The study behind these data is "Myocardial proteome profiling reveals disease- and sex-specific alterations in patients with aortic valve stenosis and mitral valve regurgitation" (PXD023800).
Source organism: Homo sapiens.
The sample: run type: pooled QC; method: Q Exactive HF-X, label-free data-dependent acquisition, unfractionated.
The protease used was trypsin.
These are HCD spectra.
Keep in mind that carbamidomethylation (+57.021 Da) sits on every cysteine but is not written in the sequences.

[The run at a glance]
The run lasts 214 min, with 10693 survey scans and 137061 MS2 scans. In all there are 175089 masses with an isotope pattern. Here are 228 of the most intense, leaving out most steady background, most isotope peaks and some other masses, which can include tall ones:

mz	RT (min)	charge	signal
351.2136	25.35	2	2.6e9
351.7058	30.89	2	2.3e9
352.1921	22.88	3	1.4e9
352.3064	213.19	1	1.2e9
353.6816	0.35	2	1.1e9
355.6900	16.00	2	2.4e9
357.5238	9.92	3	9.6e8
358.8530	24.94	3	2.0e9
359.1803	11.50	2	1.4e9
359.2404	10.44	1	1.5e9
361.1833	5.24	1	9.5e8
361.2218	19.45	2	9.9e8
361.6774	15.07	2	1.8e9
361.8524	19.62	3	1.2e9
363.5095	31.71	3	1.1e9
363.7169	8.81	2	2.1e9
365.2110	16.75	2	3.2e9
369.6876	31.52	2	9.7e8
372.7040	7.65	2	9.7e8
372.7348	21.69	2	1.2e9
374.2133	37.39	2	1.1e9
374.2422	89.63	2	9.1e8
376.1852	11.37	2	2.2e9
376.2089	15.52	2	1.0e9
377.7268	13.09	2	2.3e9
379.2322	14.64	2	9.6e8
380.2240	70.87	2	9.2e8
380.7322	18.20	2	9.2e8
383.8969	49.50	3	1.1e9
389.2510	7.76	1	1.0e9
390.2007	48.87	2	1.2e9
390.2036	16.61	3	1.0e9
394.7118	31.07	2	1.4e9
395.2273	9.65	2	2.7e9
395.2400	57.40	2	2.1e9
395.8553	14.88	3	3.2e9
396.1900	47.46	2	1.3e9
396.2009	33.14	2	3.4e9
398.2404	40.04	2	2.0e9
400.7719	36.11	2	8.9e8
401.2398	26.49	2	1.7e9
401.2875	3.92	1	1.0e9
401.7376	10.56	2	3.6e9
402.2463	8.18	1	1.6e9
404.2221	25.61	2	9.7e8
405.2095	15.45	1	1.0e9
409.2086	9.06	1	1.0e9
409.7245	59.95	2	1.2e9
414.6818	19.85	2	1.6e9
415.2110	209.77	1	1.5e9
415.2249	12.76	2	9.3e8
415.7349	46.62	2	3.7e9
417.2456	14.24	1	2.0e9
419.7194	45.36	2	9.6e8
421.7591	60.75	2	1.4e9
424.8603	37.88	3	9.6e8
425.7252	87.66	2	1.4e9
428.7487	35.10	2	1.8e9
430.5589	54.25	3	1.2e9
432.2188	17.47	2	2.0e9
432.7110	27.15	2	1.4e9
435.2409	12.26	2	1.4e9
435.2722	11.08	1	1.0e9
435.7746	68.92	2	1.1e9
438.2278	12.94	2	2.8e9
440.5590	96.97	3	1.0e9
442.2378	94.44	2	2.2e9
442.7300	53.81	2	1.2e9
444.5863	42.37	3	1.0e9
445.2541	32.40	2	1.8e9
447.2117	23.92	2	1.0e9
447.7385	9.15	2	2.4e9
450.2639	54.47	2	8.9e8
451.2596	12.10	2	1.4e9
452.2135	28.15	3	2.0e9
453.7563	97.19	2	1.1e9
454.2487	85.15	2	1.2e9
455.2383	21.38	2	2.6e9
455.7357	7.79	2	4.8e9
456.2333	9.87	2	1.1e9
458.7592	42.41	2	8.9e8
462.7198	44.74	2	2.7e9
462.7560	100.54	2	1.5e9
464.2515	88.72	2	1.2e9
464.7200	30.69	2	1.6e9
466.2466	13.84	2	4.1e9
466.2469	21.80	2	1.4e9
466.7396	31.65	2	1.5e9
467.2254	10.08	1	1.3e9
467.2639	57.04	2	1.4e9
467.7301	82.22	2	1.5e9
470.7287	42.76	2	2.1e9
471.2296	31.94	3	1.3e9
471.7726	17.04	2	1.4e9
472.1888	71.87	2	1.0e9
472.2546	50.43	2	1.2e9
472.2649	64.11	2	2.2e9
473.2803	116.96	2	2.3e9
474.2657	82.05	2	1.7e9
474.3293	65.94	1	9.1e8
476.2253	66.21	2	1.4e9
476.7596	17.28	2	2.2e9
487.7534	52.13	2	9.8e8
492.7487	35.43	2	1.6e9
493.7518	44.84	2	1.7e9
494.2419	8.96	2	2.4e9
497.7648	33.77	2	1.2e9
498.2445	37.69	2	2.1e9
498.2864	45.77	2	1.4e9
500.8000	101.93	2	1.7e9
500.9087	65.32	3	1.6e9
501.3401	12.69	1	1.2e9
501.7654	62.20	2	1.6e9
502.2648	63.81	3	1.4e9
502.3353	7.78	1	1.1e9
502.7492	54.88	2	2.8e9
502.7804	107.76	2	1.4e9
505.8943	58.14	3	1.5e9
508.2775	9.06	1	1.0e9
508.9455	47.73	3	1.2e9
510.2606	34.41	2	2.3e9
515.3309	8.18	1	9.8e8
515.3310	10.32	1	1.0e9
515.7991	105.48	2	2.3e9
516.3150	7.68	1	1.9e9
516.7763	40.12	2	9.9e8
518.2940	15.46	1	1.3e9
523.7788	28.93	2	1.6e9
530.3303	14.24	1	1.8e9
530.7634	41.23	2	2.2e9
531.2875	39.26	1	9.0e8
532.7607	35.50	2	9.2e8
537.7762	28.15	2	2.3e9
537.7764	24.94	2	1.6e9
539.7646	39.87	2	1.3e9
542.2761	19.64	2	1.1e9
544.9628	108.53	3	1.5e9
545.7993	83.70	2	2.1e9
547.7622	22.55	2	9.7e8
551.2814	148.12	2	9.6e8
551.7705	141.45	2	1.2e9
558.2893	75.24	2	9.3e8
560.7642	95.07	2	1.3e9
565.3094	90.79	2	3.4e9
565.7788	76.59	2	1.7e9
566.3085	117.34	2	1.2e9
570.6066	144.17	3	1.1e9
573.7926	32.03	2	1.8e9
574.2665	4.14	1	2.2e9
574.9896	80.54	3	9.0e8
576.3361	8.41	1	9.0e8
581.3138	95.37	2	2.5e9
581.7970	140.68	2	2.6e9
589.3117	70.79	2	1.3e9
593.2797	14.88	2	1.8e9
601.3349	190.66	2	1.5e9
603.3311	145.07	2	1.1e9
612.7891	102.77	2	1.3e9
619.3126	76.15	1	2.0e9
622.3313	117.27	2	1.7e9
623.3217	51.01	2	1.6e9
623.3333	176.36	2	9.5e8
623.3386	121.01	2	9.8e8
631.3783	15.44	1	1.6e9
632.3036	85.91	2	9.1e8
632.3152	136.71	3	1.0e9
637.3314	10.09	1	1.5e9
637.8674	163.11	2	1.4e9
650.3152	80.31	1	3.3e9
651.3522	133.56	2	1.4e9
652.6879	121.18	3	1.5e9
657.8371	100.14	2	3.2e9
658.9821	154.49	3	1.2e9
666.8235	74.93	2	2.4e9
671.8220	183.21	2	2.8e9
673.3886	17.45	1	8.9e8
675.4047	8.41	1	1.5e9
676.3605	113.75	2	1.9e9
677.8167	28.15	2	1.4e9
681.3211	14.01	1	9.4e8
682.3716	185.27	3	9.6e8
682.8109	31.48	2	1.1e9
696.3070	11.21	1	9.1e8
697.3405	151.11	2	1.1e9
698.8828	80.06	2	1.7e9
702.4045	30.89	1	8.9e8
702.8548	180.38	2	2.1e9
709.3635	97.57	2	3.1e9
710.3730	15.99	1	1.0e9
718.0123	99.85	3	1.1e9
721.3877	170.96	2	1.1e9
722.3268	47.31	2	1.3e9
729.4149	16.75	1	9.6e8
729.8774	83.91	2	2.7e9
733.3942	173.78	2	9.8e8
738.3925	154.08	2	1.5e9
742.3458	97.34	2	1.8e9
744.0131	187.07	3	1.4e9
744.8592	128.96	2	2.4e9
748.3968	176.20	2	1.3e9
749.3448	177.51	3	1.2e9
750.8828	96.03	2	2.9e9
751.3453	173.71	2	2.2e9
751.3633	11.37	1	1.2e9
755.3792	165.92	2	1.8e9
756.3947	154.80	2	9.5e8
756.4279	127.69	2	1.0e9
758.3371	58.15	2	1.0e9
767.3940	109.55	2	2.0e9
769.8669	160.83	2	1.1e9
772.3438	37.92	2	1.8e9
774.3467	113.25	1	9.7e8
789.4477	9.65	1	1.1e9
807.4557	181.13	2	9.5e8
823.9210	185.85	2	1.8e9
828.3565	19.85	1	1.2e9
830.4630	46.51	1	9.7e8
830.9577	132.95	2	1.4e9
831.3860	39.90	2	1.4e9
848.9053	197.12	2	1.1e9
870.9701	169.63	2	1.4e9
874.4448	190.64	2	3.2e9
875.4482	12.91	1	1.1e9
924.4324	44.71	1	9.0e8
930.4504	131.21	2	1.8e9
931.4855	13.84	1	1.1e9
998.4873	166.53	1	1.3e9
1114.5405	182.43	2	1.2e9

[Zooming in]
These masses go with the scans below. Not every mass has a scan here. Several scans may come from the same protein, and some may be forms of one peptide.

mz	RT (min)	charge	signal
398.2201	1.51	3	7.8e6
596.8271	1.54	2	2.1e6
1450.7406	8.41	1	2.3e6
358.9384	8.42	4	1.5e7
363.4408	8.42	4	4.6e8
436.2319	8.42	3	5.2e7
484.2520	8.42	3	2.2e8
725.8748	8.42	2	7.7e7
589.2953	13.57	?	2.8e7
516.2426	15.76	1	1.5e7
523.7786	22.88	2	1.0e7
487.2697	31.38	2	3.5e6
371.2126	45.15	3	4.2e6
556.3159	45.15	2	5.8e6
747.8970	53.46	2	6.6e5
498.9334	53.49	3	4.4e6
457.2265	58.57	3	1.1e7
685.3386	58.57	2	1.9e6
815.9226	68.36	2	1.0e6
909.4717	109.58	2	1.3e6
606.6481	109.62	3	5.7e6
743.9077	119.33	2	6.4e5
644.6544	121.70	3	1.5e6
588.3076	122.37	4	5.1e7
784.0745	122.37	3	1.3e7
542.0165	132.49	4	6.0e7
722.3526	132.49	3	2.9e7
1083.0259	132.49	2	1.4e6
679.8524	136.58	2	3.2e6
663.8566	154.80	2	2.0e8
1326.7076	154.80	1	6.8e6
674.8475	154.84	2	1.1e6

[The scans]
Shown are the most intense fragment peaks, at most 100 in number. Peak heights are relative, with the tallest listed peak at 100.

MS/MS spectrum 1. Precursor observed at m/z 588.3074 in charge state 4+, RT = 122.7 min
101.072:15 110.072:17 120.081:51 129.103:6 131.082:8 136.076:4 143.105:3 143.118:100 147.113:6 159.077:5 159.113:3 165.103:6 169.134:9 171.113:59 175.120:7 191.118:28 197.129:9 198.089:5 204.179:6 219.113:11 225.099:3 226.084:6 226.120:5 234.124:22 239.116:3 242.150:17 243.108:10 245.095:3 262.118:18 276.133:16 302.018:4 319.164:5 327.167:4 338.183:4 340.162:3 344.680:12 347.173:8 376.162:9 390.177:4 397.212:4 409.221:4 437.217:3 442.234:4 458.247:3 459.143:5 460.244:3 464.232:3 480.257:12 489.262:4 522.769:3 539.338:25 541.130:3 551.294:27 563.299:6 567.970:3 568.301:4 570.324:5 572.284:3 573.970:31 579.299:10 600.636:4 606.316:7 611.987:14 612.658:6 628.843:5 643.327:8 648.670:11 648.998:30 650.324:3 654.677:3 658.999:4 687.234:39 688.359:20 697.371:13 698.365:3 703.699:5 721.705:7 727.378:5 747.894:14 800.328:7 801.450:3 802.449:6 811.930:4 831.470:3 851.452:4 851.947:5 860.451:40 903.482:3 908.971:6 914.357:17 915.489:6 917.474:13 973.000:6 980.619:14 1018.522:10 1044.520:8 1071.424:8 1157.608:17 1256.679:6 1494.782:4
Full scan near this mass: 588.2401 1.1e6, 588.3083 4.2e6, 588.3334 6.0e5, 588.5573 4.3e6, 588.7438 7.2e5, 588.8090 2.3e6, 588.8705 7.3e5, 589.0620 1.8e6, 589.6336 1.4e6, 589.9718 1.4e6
Peak labels: y1 +R 175.12 | y2 +Y 338.18 | y3 +A 409.22 | y4 +A 480.26 | y5 +A 551.29 | y6 +H 688.36 | y6++ 344.68 | y8 +NL 915.49 | y8++ 458.25 | y9 +E 1044.52 | y9++ 522.77 | y10 +I 1157.61 | y11 +V 1256.68 | y11++ 628.84 | y12++ +H 697.37 | y13 +T 1494.78 | y13++ 747.89 | y14++ +Q 811.93 | y15++ +P 860.45 | y15+++ 573.97 | y16++ +N 917.47 | y16+++ 611.99 | y17+++ +Q 654.68 | y18+++ +F 703.70 | y19+++ +A 727.38 | b2 +AV 171.11 | b3 +A 242.15 | y15-H2O++ 851.45 | y15-NH3++ 851.95 | y16-NH3++ 908.97 | y17-NH3++ 973.00 | a2 143.12 | internal-AF-CO 191.12 | internal-AF 219.11 | internal-PQ 226.12 | internal-TH 239.12 | internal-QN 243.11 | internal-FQ 276.13 | internal-PQT 327.17 | internal-QNP 340.16 | internal-AFQ 347.17 | internal-FQN 390.18 | internal-PQTHV 563.30 | imm. Q 101.07 | imm. H 110.07 | imm. F 120.08 | imm. Y 136.08
Top hit: AVAFQNPQTHVIENLHAAAYR (very strong, 99%)
From: Cytochrome b-c1 complex subunit 2, mitochondrial (UQCRC2, P22695)

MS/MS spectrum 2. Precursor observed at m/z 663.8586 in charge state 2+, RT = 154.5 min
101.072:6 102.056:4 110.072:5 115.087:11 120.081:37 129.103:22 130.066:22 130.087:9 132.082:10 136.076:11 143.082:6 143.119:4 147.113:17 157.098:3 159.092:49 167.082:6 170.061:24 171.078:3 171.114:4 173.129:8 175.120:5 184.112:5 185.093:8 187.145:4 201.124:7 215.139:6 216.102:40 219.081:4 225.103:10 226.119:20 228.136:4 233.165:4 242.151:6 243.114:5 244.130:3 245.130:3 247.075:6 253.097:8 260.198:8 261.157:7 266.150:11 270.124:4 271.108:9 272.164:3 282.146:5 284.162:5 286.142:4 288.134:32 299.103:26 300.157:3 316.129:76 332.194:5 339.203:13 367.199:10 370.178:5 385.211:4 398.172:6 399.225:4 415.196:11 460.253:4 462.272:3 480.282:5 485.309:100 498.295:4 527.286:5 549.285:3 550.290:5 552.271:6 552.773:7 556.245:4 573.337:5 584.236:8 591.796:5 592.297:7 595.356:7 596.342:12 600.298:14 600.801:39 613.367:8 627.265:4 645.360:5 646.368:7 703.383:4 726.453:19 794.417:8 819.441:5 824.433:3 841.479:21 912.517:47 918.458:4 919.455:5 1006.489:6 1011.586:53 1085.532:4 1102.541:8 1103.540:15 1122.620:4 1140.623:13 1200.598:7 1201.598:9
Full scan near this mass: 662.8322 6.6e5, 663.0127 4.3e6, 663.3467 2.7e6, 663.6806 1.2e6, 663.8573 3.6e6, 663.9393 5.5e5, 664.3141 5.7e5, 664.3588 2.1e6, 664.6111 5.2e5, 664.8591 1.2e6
Peak labels: y1 +K 147.11 | y2 +L 260.20 | y4 +PQ 485.31 | y5 +Q 613.37 | y6 +L 726.45 | y7 +D 841.48 | y8 +A 912.52 | y9 +V 1011.59 | y10 +E 1140.62 | b2 +WE 316.13 | b3 +V 415.20 | y1-H2O 129.10 | y1-NH3 130.09 | y5-NH3 596.34 | y10-H2O 1122.62 | a2 288.13 | internal-VA-CO 143.12 | internal-VA 171.11 | internal-QP 226.12 | internal-LQ 242.15 | internal-EVA-H2O 282.15 | internal-VAD 286.14 | internal-EVA 300.16 | internal-LQP 339.20 | internal-VADL 399.23 | imm. Q 101.07 | imm. E 102.06 | imm. W 159.09
Top hit: WEVADLQPQLK (very strong, 99%)
From: Cytochrome b-c1 complex subunit 2, mitochondrial (UQCRC2, P22695)
Probably co-isolated: AAPSVTLFPPSSEELQANK, 3+, precursor 662.68. Ions: b2 143.08 | y2 261.16 | y3 332.19 | y4 460.25 | b6 527.29 | y5 573.34 | y8 918.46 | y10 1102.54

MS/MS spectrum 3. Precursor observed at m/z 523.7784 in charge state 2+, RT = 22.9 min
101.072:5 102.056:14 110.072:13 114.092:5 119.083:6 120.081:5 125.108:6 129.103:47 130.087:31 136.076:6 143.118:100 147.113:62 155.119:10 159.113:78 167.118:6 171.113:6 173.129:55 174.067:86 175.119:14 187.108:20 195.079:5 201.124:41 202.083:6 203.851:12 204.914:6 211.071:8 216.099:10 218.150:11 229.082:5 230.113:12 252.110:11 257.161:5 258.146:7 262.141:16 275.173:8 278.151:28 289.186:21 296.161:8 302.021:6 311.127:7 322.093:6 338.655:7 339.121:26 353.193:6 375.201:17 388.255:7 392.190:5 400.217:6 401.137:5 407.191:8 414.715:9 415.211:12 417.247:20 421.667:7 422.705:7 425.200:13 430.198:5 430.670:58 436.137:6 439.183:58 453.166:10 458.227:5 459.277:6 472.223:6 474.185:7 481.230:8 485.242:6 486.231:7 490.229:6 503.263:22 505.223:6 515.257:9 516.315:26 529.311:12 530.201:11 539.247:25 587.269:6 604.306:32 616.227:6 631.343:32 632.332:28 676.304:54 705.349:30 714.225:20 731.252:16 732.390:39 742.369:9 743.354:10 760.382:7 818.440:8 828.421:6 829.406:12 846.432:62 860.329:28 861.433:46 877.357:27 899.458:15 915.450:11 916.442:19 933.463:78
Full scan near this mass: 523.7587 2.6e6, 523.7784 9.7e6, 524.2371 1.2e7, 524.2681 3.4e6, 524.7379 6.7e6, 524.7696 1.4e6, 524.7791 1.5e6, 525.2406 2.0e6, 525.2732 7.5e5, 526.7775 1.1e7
Peak labels: y1 +K 147.11 | y2 +A 218.15 | y3 +A 289.19 | y4 +Q 417.25 | y5 +V 516.32 | y6 +D 631.34 | y7 +T 732.39 | y8 +N 846.43 | y9 +S 933.46 | b2 +LS 201.12 | b8 829.41 | y1-H2O 129.10 | y1-NH3 130.09 | y4-NH3 400.22 | y8-H2O 828.42 | y8-H2O++ 414.72 | y8-NH3++ 415.21 | y9-H2O 915.45 | y9-NH3 916.44 | y9-H2O++ 458.23 | a2 173.13 | imm. Q 101.07
Top hit: LSNTDVQAAK (very strong, 99%)
From: Cytochrome b-c1 complex subunit 2, mitochondrial (UQCRC2, P22695)

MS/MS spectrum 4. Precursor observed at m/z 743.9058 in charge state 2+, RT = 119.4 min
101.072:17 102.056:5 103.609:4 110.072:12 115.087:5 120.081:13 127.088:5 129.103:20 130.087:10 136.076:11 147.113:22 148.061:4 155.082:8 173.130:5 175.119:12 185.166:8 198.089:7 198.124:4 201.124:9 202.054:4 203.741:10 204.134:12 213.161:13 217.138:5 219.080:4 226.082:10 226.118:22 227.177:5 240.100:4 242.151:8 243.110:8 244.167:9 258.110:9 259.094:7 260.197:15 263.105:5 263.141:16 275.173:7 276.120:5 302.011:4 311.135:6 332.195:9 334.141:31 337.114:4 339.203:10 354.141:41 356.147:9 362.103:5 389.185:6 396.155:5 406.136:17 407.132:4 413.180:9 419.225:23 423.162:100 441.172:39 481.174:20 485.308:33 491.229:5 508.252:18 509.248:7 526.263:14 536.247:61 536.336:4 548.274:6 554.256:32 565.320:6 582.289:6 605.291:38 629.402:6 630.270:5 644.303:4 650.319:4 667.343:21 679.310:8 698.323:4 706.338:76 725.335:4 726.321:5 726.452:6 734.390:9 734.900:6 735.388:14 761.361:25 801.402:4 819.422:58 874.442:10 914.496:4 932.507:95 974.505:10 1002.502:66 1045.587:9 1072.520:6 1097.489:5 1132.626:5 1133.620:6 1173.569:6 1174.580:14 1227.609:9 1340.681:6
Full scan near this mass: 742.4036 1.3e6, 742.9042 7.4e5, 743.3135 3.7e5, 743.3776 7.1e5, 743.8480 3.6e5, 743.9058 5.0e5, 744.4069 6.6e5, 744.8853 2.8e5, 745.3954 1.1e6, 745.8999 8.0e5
Peak labels: y1 +K 147.11 | y2 +L 260.20 | y4 +PQ 485.31 | y6 +LQ 726.45 | b6 761.36 | b7 +L 874.44 | b8 +Q 1002.50 | b10 +PQ 1227.61 | y1-H2O 129.10 | y1-NH3 130.09 | a8 974.51 | prec-H2O++ 734.90 | prec-NH3++ 735.39 | imm. Q 101.07 | imm. E 102.06
Top hit: RW[Trp->Kynurenin]EVADLQPQLK (very weak, 35%)
From: Cytochrome b-c1 complex subunit 2, mitochondrial (UQCRC2, P22695), if the peptide is right

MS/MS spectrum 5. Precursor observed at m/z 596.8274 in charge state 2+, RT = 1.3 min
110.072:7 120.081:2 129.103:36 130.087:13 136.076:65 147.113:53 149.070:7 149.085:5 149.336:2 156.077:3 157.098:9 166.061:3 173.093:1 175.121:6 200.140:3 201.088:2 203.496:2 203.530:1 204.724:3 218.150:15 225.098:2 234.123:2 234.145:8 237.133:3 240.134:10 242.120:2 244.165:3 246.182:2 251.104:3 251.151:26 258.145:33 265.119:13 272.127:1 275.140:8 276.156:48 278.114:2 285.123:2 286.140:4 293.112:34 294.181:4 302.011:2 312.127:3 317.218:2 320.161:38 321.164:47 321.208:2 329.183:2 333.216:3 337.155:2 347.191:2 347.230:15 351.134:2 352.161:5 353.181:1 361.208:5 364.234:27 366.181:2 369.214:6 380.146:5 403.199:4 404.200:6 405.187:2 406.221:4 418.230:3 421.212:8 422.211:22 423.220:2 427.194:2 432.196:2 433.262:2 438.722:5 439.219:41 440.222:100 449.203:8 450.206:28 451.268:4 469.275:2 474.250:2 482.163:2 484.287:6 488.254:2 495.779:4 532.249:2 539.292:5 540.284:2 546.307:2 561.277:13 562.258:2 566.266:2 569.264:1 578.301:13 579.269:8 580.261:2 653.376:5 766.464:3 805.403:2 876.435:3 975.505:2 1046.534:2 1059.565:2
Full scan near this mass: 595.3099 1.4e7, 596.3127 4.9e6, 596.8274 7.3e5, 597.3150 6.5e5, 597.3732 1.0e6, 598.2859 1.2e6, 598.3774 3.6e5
Peak labels: y1 +K 147.11 | y2 +A 218.15 | y3 +V 317.22 | y6 +HQA 653.38 | y7 +L 766.46 | y9++ +SH 495.78 | y10++ +T 546.31 | b4 427.19 | b5 +L 540.28 | b7 +HQ 805.40 | b7++ 403.20 | b8 +A 876.44 | b8++ 438.72 | b9 +V 975.51 | b9++ 488.25 | b10 +A 1046.53 | y1-H2O 129.10 | y1-NH3 130.09 | y2-H2O 200.14 | b3-H2O 272.13 | imm. H 110.07
Top hit: TTSHLHQAVAK (strong, 85%)
From: Cytochrome b-c1 complex subunit 2, mitochondrial (UQCRC2, P22695)

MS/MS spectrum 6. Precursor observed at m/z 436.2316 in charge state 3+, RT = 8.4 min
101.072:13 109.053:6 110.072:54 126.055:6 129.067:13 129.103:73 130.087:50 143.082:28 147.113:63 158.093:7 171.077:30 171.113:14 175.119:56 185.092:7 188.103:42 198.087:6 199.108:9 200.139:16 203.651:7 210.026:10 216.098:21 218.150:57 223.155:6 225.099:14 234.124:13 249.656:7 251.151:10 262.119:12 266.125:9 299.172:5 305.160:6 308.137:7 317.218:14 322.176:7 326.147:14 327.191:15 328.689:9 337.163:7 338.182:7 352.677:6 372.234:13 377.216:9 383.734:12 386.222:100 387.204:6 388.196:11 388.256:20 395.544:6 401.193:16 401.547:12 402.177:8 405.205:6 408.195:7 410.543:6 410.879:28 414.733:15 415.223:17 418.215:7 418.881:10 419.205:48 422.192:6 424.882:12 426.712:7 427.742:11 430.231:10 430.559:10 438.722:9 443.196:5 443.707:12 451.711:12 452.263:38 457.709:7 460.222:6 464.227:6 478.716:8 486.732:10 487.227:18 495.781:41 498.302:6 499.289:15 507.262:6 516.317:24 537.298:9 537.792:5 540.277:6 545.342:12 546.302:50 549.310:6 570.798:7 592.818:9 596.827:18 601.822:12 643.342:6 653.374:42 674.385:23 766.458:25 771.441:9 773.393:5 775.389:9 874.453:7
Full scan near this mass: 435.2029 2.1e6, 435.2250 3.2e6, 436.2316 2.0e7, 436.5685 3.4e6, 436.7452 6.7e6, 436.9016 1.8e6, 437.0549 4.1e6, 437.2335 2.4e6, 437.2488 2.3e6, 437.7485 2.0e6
Relative to scan 5, the neutral mass is about 114.03 Da heavier. Shared peaks include scan 5's y1, y2, y3, y6, y7, y9++ and y10++. Moved by the same mass, divided by the ion's charge: scan 5's b7++ to 460.22 (b8++ here).
Peak labels: y1 +K 147.11 | y2 +A 218.15 | y3 +V 317.22 | y4 +A 388.26 | y5 +Q 516.32 | y6 +H 653.37 | y6++ 327.19 | y7 +L 766.46 | y7++ 383.73 | y8++ +H 452.26 | y9++ +S 495.78 | y10++ +T 546.30 | y11++ +T 596.83 | b2 +NT 216.10 | b8++ 460.22 | y1-H2O 129.10 | y1-NH3 130.09 | y2-H2O 200.14 | y5-NH3 499.29 | y10-H2O++ 537.30 | y10-NH3++ 537.79 | b2-H2O 198.09 | b5-H2O++ 262.12 | b8-NH3++ 451.71 | b9-H2O++ 486.73 | b9-NH3++ 487.23 | a2 188.10 | prec-H2O+++ 430.23 | prec-NH3+++ 430.56 | internal-AV 171.11 | internal-HL-CO 223.16 | internal-SH 225.10 | internal-HL 251.15 | internal-HQ 266.13 | internal-QAV 299.17 | internal-TSH-H2O 308.14 | internal-TSH 326.15 | internal-HQA 337.16 | internal-SHL 338.18 | imm. Q 101.07 | imm. H 110.07
Top hit: NTTSHLHQAVAK (strong, 90%)
From: Cytochrome b-c1 complex subunit 2, mitochondrial (UQCRC2, P22695)

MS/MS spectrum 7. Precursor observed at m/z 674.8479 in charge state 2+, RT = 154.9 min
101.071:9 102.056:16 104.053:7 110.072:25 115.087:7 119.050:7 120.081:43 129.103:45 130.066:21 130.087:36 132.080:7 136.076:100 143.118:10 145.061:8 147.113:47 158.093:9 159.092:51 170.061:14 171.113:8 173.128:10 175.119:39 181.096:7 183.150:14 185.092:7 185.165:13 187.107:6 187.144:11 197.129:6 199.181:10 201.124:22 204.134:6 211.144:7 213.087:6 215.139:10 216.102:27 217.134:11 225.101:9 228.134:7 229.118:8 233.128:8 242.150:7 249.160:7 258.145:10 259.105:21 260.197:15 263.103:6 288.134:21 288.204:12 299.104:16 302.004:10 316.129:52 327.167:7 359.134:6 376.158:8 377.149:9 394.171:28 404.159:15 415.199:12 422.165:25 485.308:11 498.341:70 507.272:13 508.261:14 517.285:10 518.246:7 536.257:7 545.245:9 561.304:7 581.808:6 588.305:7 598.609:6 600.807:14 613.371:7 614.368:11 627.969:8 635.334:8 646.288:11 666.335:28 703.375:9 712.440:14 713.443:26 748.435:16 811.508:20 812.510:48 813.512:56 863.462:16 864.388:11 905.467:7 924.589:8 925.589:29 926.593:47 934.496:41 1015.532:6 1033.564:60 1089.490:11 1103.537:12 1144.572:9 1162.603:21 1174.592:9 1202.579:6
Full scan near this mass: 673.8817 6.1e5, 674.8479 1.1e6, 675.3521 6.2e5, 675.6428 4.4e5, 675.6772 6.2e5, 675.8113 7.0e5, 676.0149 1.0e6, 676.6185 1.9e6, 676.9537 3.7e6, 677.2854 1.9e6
Against scan 2, this peptide measures about 21.98 Da heavier. Recurring here: that scan's b2, b3, y1, y2, y4 and y5. Shifted by that mass: that scan's y7 to 863.46, y8 to 934.50, y9 to 1033.56, y10 to 1162.60.
Peak labels: y1 +K 147.11 | y2 +L 260.20 | y4 +PQ 485.31 | y5 +Q 613.37 | y7 +D[Cation:Na]L 863.46 | y8 +A 934.50 | y9 +V 1033.56 | y9++ 517.29 | y10 +E 1162.60 | y10++ 581.81 | b2 +WE 316.13 | b3 +V 415.20 | b7 864.39 | b9 +PQ 1089.49 | b10 +L 1202.58 | y1-H2O 129.10 | y1-NH3 130.09 | a2 288.13 | a10 1174.59 | prec-NH3++ 666.34 | imm. Q 101.07 | imm. E 102.06 | imm. W 159.09
Top hit: WEVADLQPQLK with a sodium ion in place of a proton (+21.982 Da) (unlocalised) (strong, 90%)
From: Cytochrome b-c1 complex subunit 2, mitochondrial (UQCRC2, P22695)

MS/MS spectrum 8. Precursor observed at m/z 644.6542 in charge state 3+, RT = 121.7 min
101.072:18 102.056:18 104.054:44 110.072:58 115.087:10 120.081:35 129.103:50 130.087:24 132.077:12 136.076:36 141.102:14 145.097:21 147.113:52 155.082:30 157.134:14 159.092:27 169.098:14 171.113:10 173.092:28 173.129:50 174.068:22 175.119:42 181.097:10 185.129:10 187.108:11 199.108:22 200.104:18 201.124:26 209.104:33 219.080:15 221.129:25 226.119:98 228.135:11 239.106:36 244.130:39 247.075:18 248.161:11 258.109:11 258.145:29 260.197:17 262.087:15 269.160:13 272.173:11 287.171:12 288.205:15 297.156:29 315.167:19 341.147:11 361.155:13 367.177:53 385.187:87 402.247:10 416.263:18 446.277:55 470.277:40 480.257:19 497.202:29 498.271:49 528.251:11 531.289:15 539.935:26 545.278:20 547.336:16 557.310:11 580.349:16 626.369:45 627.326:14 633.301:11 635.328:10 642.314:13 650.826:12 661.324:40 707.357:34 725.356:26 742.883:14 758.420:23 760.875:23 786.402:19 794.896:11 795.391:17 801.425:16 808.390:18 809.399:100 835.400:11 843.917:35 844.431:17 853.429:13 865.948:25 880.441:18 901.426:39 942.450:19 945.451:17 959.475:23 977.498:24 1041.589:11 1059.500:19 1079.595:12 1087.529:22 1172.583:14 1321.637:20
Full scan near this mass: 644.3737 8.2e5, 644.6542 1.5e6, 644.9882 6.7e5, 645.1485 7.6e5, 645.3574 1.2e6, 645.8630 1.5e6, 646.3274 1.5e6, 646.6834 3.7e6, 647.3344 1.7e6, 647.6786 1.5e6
Peak labels: y1 +K 147.11 | y2 +T 248.16 | y11 1321.64 | y11++ 661.32 | y13++ +GA 725.36 | y14++ +A 760.88 | y15++ +P 809.40 | y17++ +AA 880.44 | b2 +AT 173.09 | b3 +A 244.13 | b4 +A 315.17 | y1-H2O 129.10 | y1-NH3 130.09 | b2-H2O 155.08 | b3-H2O 226.12 | b4-H2O 297.16 | a2 145.10 | a4 287.17 | internal-AGA 200.10 | imm. Q 101.07 | imm. E 102.06 | imm. F 120.08
Top hit: ATAAPAGAPPQPQDLEFTK + a sodium ion in place of a proton (+21.982 Da) (site open) (weak, 40%)
From: Cytochrome b-c1 complex subunit 2, mitochondrial (UQCRC2, P22695), if the peptide is right

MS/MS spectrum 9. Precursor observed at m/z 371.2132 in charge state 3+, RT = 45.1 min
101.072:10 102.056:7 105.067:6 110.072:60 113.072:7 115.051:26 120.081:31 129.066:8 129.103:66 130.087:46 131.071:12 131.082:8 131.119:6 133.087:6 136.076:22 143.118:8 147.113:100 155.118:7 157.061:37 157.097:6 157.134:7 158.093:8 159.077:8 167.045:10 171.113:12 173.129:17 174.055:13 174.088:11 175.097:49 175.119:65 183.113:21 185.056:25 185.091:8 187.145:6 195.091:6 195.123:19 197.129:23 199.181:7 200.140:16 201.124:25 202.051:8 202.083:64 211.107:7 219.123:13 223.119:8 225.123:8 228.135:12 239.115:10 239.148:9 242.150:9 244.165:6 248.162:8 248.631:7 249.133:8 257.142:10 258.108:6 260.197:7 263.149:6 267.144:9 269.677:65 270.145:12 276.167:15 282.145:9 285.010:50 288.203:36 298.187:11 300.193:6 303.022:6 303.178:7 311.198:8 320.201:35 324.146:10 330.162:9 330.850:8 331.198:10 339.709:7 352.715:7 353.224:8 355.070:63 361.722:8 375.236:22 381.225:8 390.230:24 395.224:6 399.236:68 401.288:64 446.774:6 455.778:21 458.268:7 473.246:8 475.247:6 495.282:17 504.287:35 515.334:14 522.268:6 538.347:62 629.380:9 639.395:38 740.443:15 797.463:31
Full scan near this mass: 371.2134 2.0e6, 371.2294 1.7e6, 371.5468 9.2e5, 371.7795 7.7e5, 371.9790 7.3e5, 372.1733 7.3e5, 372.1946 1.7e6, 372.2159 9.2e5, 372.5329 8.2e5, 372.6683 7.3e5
Peak labels: y1 +R 175.12 | y2 +L 288.20 | y3 +L 401.29 | y4 +H 538.35 | y4++ 269.68 | y5 +T 639.40 | y5++ 320.20 | y6 +T 740.44 | y7 +G 797.46 | y7++ 399.24 | y8++ +L 455.78 | b2 +SN 202.08 | y1-NH3 158.09 | y5-H2O++ 311.20 | y6-H2O++ 361.72 | y7-H2O++ 390.23 | y8-H2O++ 446.77 | y9-NH3++ 504.29 | b2-NH3 185.06 | a2 174.09 | imm. H 110.07
Top hit: SNLGTTHLLR (very strong, 99%)
From: Cytochrome b-c1 complex subunit 2, mitochondrial (UQCRC2, P22695)

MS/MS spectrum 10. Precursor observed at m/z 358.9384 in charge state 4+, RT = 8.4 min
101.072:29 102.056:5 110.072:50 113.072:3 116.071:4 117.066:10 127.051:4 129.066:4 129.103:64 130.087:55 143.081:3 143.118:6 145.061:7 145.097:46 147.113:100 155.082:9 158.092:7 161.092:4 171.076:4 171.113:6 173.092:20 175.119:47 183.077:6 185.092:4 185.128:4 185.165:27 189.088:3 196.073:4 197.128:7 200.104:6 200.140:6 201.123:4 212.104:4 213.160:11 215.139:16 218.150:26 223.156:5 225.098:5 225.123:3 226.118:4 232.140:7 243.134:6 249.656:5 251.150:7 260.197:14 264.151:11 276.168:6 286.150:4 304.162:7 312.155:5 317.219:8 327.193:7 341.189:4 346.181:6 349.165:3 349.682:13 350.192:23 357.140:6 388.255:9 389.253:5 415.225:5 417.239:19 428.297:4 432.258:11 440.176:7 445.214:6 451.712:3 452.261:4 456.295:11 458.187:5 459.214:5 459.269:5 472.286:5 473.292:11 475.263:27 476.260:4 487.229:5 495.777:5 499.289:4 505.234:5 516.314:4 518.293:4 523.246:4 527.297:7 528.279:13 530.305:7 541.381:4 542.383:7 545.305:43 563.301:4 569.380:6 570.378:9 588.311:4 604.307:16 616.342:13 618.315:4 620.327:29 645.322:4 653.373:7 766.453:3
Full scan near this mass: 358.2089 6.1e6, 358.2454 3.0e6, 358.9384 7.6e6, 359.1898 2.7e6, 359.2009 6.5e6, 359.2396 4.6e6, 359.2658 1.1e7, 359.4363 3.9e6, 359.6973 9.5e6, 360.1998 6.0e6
Peak labels: y1 +K 147.11 | y2 +A 218.15 | y3 +V 317.22 | y4 +A 388.26 | y5 +Q 516.31 | y6 +H 653.37 | y6++ 327.19 | y7 +L 766.45 | y8++ +H 452.26 | y9++ +S 495.78 | b2 +GS 145.06 | b9++ 459.21 | b10++ +Q 523.25 | b10+++ 349.17 | y1-H2O 129.10 | y1-NH3 130.09 | y2-H2O 200.14 | y2-NH3 201.12 | y5-NH3 499.29 | b2-H2O 127.05 | a2 117.07 | imm. Q 101.07 | imm. H 110.07
Top hit: GSNT[Dehydrated]TSHLHQAVAK (very weak, 35%); alternatively GSNTT[Dehydrated]SHLHQAVAK (very weak, 35%); alternatively GS[Dehydrated]NTTSHLHQAVAK (very weak, 15%)
The peaks do not settle the modification site.
From: Cytochrome b-c1 complex subunit 2, mitochondrial (UQCRC2, P22695)

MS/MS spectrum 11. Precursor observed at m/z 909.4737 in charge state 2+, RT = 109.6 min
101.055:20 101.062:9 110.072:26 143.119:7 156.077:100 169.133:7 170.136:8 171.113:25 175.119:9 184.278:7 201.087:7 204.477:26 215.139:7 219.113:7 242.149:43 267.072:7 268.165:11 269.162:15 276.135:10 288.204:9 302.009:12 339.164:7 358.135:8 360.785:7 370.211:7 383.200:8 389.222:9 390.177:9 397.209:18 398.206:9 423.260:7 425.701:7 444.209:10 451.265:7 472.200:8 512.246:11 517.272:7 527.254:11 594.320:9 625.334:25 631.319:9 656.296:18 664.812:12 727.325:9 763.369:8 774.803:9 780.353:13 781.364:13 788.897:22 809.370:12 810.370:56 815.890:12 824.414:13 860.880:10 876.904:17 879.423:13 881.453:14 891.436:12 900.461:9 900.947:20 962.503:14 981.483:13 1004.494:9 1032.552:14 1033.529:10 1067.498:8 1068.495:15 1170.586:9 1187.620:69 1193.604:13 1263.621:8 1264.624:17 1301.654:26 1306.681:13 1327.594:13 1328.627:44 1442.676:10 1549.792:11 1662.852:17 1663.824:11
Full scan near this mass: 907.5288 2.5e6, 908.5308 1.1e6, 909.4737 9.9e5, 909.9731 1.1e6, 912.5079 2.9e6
Relative to scan 1, this peptide measures about 532.27 Da lighter. The peaks in common include that scan's b2 and b3. Moved by the same mass, divided by the ion's charge: scan 1's y9 to 512.25 (y4 here), y10 to 625.33 (y5 here), y13 to 962.50 (y8 here), y15++ to 594.32 (y10++ here).
Peak labels: y1 +H 156.08 | y2 +L 269.16 | y3 +N 383.20 | y4 +E 512.25 | y5 +I 625.33 | y8 +THV 962.50 | y10 +PQ 1187.62 | y10++ 594.32 | y11 +N 1301.65 | y13++ +FQ 788.90 | y14++ +A 824.41 | b2 +AV 171.11 | b3 +A 242.15 | b4 +F 389.22 | b5 +Q 517.27 | b6 +N 631.32 | b11 1193.60 | b12 +I 1306.68 | b14 +EN 1549.79 | b15 +L 1662.85 | y10-NH3 1170.59 | y14-NH3++ 815.89 | a2 143.12 | prec-H2O++ 900.46 | prec-NH3++ 900.95 | internal-AF 219.11 | internal-FQ 276.14 | internal-FQN 390.18 | internal-THVI 451.27 | imm. H 110.07
Top hit: AVAFQNPQTHVIENLH (very strong, 99%)
From: Cytochrome b-c1 complex subunit 2, mitochondrial (UQCRC2, P22695)

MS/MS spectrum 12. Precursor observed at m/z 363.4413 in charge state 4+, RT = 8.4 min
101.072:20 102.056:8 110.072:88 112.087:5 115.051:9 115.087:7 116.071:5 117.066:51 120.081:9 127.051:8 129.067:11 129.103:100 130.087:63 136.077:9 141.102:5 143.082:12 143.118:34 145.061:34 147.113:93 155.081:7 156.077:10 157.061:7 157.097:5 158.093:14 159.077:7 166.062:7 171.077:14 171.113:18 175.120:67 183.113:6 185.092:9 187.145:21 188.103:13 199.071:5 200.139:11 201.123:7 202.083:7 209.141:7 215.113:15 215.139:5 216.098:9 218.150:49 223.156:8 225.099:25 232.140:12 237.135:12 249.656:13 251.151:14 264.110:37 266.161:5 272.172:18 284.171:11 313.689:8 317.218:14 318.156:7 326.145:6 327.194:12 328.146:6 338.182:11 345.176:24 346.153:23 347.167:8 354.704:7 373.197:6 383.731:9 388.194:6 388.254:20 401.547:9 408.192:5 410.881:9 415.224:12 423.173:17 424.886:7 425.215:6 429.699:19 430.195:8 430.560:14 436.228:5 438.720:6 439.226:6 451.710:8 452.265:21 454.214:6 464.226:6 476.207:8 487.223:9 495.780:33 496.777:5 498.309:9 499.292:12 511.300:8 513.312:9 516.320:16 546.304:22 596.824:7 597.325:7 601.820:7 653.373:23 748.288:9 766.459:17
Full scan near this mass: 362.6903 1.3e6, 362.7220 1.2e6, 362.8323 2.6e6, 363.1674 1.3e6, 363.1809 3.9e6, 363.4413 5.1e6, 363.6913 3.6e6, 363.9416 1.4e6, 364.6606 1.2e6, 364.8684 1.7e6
Relative to scan 6, this peptide measures about 144.06 Da heavier. The two peak together, so the shorter may have broken off the longer in the ion source. The peaks in common include that scan's y6, y6++, y7, y7++, y8++, y9++, y10++ and y11++.
Peak labels: y1 +K 147.11 | y2 +A 218.15 | y3 +V 317.22 | y4 +A 388.25 | y5 +Q 516.32 | y6 +H 653.37 | y6++ 327.19 | y7 +L 766.46 | y7++ 383.73 | y8++ +H 452.27 | y9++ +S 495.78 | y10++ +T 546.30 | y11++ +T 596.82 | y12+++ +N 436.23 | b2 +GS 145.06 | y1-H2O 129.10 | y1-NH3 130.09 | y2-H2O 200.14 | y2-NH3 201.12 | y5-NH3 499.29 | b2-H2O 127.05 | a2 117.07 | internal-TSH 326.15 | internal-SHL 338.18 | imm. Q 101.07 | imm. H 110.07 | y11++ 13C 597.33
Top hit: GSNTTSHLHQAVAK (very strong, 99%)
From: Cytochrome b-c1 complex subunit 2, mitochondrial (UQCRC2, P22695)

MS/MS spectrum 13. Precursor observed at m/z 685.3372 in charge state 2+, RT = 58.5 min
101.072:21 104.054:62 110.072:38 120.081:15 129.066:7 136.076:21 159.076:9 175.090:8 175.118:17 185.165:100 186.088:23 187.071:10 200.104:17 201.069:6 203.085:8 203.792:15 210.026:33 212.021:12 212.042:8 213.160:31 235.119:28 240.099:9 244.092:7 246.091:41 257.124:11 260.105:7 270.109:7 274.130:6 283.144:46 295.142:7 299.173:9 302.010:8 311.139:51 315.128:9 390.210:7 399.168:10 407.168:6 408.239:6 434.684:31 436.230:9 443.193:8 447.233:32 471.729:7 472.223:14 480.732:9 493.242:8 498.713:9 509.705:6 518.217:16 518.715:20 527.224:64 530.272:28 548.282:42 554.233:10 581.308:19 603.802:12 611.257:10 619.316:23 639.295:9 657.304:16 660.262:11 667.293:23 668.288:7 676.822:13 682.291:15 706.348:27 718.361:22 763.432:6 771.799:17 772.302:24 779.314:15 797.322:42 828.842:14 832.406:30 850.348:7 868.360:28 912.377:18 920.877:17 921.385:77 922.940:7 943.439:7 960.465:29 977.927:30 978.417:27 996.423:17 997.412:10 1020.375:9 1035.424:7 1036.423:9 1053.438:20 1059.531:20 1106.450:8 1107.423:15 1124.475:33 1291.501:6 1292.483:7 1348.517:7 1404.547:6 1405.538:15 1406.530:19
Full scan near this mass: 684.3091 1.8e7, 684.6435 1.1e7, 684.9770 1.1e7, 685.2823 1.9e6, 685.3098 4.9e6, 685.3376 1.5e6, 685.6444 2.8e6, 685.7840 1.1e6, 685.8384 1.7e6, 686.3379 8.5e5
Peak labels: y1 +R 175.12 | y5 581.31 | y6 +H 718.36 | y7 +N 832.41 | y8 +Q 960.47 | y8++ 480.73 | y9 +V 1059.53 | y9++ 530.27 | y10++ +F 603.80 | b2 +YF 311.14 | y8-NH3 943.44 | y8-H2O++ 471.73 | y8-NH3++ 472.22 | a2 283.14 | prec-NH3++ 676.82 | imm. Q 101.07 | imm. H 110.07 | imm. F 120.08 | imm. Y 136.08
Top hit: YFVQNHFTSAR (very strong, 99%)
From: Cytochrome b-c1 complex subunit 2, mitochondrial (UQCRC2, P22695)

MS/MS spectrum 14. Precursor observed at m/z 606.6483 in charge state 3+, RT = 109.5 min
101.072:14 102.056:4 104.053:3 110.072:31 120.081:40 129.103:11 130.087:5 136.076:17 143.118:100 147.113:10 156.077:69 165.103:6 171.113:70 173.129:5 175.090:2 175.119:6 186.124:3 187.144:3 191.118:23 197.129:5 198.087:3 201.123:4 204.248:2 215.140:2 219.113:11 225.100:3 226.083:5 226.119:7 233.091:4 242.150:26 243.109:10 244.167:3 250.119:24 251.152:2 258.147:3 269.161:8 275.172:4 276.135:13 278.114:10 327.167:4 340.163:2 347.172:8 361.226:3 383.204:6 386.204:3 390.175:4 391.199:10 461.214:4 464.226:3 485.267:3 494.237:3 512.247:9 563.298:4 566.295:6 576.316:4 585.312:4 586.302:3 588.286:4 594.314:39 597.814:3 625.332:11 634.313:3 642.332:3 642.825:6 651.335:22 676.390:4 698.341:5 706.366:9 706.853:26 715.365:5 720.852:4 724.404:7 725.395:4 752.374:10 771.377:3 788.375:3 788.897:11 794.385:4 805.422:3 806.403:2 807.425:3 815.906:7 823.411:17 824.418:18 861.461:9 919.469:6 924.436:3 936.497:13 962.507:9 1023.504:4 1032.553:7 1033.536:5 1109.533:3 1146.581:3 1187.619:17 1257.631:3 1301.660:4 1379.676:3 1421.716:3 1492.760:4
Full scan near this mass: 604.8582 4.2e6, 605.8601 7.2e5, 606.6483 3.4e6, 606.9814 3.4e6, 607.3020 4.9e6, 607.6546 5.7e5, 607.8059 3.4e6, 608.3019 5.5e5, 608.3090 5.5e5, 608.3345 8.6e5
Same neutral mass as scan 11, at another charge and at about the same time. The peaks in common include scan 11's y4, y5, y8, y10, y10++, y11, y13++ and y14++.
Peak labels: y1 +H 156.08 | y2 +L 269.16 | y3 +N 383.20 | y4 +E 512.25 | y5 +I 625.33 | y6 +V 724.40 | y7 +H 861.46 | y8 +T 962.51 | y10 +PQ 1187.62 | y10++ 594.31 | y11 +N 1301.66 | y11++ 651.34 | y12++ +Q 715.37 | y13++ +F 788.90 | y14++ +A 824.42 | b2 +AV 171.11 | b3 +A 242.15 | y2-H2O 251.15 | y4-H2O 494.24 | y10-H2O++ 585.31 | y11-H2O++ 642.33 | y11-NH3++ 642.83 | y12-NH3++ 706.85 | y14-NH3++ 815.91 | a2 143.12 | internal-AF-CO 191.12 | internal-AF 219.11 | internal-PQ 226.12 | internal-QN 243.11 | internal-FQ 276.14 | internal-PQT 327.17 | internal-QNP 340.16 | internal-AFQ 347.17 | internal-FQN 390.18 | internal-AFQN 461.21 | internal-PQTH 464.23 | internal-PQTHV 563.30 | imm. Q 101.07 | imm. E 102.06 | imm. H 110.07 | imm. F 120.08
Top hit: AVAFQNPQTHVIENLH (very strong, 99%)
From: Cytochrome b-c1 complex subunit 2, mitochondrial (UQCRC2, P22695)

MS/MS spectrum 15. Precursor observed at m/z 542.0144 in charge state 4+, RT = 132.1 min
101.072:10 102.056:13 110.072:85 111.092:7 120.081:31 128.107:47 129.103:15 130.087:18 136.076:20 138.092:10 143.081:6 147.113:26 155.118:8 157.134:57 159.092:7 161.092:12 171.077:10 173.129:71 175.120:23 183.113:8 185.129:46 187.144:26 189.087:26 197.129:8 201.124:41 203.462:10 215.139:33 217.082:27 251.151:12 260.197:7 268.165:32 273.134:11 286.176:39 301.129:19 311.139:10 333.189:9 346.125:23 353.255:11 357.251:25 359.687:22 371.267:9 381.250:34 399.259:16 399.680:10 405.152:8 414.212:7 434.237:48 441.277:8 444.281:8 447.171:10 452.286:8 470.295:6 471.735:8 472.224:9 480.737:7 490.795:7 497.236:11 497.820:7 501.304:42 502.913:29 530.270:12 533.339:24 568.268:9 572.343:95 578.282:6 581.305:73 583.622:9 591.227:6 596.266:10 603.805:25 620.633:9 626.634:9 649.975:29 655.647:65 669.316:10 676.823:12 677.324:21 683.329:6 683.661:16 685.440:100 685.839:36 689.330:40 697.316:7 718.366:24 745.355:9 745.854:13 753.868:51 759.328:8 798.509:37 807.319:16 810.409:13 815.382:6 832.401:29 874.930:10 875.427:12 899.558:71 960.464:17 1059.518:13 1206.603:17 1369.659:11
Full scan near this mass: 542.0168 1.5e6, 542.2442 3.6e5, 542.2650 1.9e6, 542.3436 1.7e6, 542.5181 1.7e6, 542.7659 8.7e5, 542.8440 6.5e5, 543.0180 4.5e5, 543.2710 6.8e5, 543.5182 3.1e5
Compared with scan 13, this peptide measures about 795.37 Da heavier. The peaks in common include that scan's y1, y5, y6, y7, y8, y8++, y9++ and y10++.
Peak labels: y1 +R 175.12 | y3 +SA 333.19 | y4 +T 434.24 | y5 +F 581.31 | y6 +H 718.37 | y6++ 359.69 | y7 +N 832.40 | y8 +Q 960.46 | y8++ 480.74 | y9++ +V 530.27 | y10 +F 1206.60 | y10++ 603.81 | y11 +Y 1369.66 | y12++ +H 753.87 | y12+++ 502.91 | y13++ +L 810.41 | y14++ +E 874.93 | y14+++ 583.62 | y15+++ +E 626.63 | y16+++ +S 655.65 | y17+++ +T 689.33 | b2 +VT 201.12 | y7-NH3 815.38 | y8-H2O++ 471.74 | y8-NH3++ 472.22 | y11-NH3++ 676.82 | y12-NH3++ 745.36 | b2-H2O 183.11 | a2 173.13 | internal-SEE 346.13 | internal-LHY 414.21 | internal-TSEE 447.17 | imm. Q 101.07 | imm. E 102.06 | imm. H 110.07 | imm. F 120.08 | imm. Y 136.08 | y12-NH3++ 13C 745.85 | y14++ 13C 875.43
Top hit: VTSEELHYFVQNHFTSAR (very strong, 99%)
From: Cytochrome b-c1 complex subunit 2, mitochondrial (UQCRC2, P22695)
Probably co-isolated: ALTLIAGSPLK, 2+, precursor 542.34. Ions: y1 147.11 | b2 185.13 | y2 260.20 | b3 286.18 | y3 357.25 | b4 399.26 | y4 444.28 | y5 501.30 | y6 572.34 | y8 798.51 | y9 899.56

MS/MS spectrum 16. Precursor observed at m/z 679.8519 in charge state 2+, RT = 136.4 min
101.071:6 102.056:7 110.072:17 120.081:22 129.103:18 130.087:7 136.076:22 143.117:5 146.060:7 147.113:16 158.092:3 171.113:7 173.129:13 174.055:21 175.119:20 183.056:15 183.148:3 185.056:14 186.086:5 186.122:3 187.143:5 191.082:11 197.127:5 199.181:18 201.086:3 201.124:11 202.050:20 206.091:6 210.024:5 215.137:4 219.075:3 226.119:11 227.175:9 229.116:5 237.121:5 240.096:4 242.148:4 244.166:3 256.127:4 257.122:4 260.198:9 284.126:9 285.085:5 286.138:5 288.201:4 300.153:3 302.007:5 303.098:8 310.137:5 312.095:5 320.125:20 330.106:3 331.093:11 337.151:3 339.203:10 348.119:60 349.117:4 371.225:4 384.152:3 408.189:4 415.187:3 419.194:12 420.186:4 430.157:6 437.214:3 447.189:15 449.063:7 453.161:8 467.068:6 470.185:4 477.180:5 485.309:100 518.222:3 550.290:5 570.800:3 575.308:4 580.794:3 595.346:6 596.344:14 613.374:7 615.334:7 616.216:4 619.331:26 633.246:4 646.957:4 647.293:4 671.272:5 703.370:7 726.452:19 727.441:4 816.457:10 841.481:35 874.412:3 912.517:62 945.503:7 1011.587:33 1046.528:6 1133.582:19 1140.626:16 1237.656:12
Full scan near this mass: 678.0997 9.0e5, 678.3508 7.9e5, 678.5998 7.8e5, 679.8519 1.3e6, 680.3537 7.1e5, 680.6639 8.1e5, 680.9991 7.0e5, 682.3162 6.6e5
Relative to scan 2, the neutral mass is about 31.99 Da heavier. Shared peaks include that scan's y2, y4, y5, y6, y7, y8, y9 and y10. Shifted by that mass: that scan's b2 to 348.12, b3 to 447.19.
Peak labels: y1 +K 147.11 | y2 +L 260.20 | y4 +PQ 485.31 | y5 +Q 613.37 | y6 +L 726.45 | y7 +D 841.48 | y8 +A 912.52 | y9 +V 1011.59 | y10 +E 1140.63 | b2 +W[Dioxidation]E 348.12 | b3 +V 447.19 | b4 +A 518.22 | y1-H2O 129.10 | y1-NH3 130.09 | y3-NH3 371.23 | y5-NH3 596.34 | b2-H2O 330.11 | a1 191.08 | a2 320.13 | a3 419.19 | internal-VA-CO 143.12 | internal-VA 171.11 | internal-EV-CO 201.12 | internal-QP 226.12 | internal-EV 229.12 | internal-LQ 242.15 | internal-EVA 300.15 | internal-LQP 339.20 | imm. Q 101.07 | imm. E 102.06
Top hit: W[Dioxidation]EVADLQPQLK (strong, 90%)
From: Cytochrome b-c1 complex subunit 2, mitochondrial (UQCRC2, P22695)

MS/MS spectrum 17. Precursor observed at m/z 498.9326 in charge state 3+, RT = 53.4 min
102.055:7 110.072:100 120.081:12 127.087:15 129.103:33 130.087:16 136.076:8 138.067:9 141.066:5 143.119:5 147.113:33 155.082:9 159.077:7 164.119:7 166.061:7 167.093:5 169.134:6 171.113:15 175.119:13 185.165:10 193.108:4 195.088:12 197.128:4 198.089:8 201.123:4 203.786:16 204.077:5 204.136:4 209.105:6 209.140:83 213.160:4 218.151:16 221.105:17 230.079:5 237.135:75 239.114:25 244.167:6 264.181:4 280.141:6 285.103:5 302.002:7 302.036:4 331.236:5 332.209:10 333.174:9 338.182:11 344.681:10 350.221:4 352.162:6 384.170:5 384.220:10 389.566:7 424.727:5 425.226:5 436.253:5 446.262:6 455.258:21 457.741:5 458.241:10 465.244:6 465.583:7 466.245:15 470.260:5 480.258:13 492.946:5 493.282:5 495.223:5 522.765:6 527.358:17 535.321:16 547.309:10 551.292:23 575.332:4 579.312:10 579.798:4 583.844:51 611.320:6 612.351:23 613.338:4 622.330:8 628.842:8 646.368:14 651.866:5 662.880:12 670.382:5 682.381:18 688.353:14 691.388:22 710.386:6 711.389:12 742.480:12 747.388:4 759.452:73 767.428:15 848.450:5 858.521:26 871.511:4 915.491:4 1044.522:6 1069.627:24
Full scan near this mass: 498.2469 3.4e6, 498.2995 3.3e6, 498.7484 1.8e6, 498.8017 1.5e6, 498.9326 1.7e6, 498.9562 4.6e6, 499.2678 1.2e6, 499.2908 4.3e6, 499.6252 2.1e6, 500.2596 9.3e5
Relative to scan 1, the neutral mass is about 855.42 Da lighter. The peaks in common include that scan's y5, y6, y6++, y8, y8++, y9, y9++ and y11++.
Peak labels: y1 +R 175.12 | y4 +AAY 480.26 | y5 +A 551.29 | y6 +H 688.35 | y6++ 344.68 | y8 +NL 915.49 | y8++ 458.24 | y9 +E 1044.52 | y9++ 522.77 | y11++ +VI 628.84 | b2 +TH 239.11 | b3 +V 338.18 | b11++ 579.31 | b2-H2O 221.11 | internal-HAA 280.14 | internal-HVI 350.22 | internal-IENL 470.26 | imm. E 102.06 | imm. H 110.07 | imm. Y 136.08
Top hit: THVIENLHAAAYR (very strong, 99%)
From: Cytochrome b-c1 complex subunit 2, mitochondrial (UQCRC2, P22695)

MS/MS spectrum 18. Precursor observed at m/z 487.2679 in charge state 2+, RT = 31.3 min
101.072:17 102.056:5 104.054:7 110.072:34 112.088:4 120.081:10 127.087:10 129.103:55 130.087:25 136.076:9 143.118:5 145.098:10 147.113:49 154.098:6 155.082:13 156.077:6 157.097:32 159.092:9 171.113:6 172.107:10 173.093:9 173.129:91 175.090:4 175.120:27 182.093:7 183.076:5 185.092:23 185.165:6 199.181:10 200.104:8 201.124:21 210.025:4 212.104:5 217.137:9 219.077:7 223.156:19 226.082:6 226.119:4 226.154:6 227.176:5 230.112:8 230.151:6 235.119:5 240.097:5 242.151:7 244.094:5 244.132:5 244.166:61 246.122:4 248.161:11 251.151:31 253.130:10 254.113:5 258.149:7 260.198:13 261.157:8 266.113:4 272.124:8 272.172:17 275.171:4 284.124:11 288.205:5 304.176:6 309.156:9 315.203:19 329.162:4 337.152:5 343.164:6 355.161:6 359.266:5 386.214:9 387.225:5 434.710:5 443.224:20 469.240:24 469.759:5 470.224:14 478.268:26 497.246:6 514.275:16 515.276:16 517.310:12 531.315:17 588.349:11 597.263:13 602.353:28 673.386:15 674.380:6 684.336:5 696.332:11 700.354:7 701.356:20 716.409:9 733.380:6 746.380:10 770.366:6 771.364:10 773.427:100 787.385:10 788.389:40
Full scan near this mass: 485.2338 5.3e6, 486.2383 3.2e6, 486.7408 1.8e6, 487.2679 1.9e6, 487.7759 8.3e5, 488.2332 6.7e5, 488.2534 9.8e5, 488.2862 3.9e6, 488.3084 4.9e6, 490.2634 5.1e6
Peak labels: y1 +K 147.11 | y2 +I 260.20 | y3 +V 359.27 | y5 +GD 531.32 | y6 +A 602.35 | y7 +A 673.39 | b2 +QA 200.10 | b5 +TAA 443.22 | y1-H2O 129.10 | y1-NH3 130.09 | b2-H2O 182.09 | b2-NH3 183.08 | b3-NH3 284.12 | b4-NH3 355.16 | b7-H2O 597.26 | b8-H2O 696.33 | a1 101.07 | a2 172.11 | prec-H2O++ 478.27 | internal-AGD 244.09 | internal-GDV 272.12 | internal-AGDV 343.16
Top hit: QATAAGDVIK (very strong, 99%)
From: Cytochrome b-c1 complex subunit 2, mitochondrial (UQCRC2, P22695)

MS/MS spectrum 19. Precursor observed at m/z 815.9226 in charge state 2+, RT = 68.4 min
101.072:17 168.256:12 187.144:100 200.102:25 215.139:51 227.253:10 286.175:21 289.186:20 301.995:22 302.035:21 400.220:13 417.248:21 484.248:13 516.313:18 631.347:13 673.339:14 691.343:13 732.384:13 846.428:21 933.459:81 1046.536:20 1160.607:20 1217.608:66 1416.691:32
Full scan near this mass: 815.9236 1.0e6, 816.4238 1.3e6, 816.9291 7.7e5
Compared with scan 3, the neutral mass is about 584.29 Da heavier. Recurring here: that scan's y3, y4, y5, y6, y7, y8 and y9.
Peak labels: y3 +AAK 289.19 | y4 +Q 417.25 | y5 +V 516.31 | y6 +D 631.35 | y7 +T 732.38 | y8 +N 846.43 | y9 +S 933.46 | y10 +L 1046.54 | y11 +N 1160.61 | y12 +G 1217.61 | y13++ +Q 673.34 | y14 +A 1416.69 | b2 +TI 215.14 | b3 +A 286.18 | y4-NH3 400.22 | a2 187.14 | internal-AQ 200.10 | imm. Q 101.07
Top hit: TIAQGNLSNTDVQAAK (very strong, 99%)
From: Cytochrome b-c1 complex subunit 2, mitochondrial (UQCRC2, P22695)

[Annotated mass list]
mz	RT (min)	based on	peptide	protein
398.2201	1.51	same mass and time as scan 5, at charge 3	TTSHLHQAVAK	UQCRC2
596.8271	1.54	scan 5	TTSHLHQAVAK	UQCRC2
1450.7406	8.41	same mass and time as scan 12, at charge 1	GSNTTSHLHQAVAK	UQCRC2
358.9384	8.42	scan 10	GSNT[Dehydrated]TSHLHQAVAK (site uncertain)	UQCRC2
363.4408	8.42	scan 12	GSNTTSHLHQAVAK	UQCRC2
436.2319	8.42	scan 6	NTTSHLHQAVAK	UQCRC2
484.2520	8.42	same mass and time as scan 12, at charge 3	GSNTTSHLHQAVAK	UQCRC2
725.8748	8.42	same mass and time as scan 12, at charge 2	GSNTTSHLHQAVAK	UQCRC2
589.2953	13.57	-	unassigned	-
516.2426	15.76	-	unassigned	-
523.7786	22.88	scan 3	LSNTDVQAAK	UQCRC2
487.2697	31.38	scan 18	QATAAGDVIK	UQCRC2
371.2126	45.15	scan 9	SNLGTTHLLR	UQCRC2
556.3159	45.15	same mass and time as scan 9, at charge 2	SNLGTTHLLR	UQCRC2
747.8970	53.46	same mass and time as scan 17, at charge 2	THVIENLHAAAYR	UQCRC2
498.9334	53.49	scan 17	THVIENLHAAAYR	UQCRC2
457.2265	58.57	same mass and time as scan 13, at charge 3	YFVQNHFTSAR	UQCRC2
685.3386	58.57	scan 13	YFVQNHFTSAR	UQCRC2
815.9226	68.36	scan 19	TIAQGNLSNTDVQAAK	UQCRC2
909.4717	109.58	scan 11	AVAFQNPQTHVIENLH	UQCRC2
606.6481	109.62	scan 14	AVAFQNPQTHVIENLH	UQCRC2
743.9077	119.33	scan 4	RW[Trp->Kynurenin]EVADLQPQLK (only a guess)	UQCRC2, if the peptide is right
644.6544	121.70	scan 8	ATAAPAGAPPQPQDLEFTK with a sodium ion in place of a proton (+21.982 Da); the site is not settled (only a guess)	UQCRC2, if the peptide is right
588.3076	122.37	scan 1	AVAFQNPQTHVIENLHAAAYR	UQCRC2
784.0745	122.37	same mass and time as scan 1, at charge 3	AVAFQNPQTHVIENLHAAAYR	UQCRC2
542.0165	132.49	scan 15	VTSEELHYFVQNHFTSAR	UQCRC2
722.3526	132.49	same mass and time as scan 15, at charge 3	VTSEELHYFVQNHFTSAR	UQCRC2
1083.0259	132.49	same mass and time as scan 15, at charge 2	VTSEELHYFVQNHFTSAR	UQCRC2
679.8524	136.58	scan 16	W[Dioxidation]EVADLQPQLK	UQCRC2
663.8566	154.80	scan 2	WEVADLQPQLK	UQCRC2
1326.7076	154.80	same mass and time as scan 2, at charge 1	WEVADLQPQLK	UQCRC2
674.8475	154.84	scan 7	WEVADLQPQLK + a sodium ion in place of a proton (+21.982 Da) (site open)	UQCRC2

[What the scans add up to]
- Scans 1, 2, 3, 5, 6, 7, 9, 10, 11, 12, 13, 14, 15, 16, 17, 18 and 19: 13 peptides of Cytochrome b-c1 complex subunit 2, mitochondrial (UQCRC2, P22695). These scans cover residues 75-84, 149-159, 163-183, 200-217, 302-315, 343-352 and 360-375 of its 453 residues. Scans 4 and 8 may belong here too.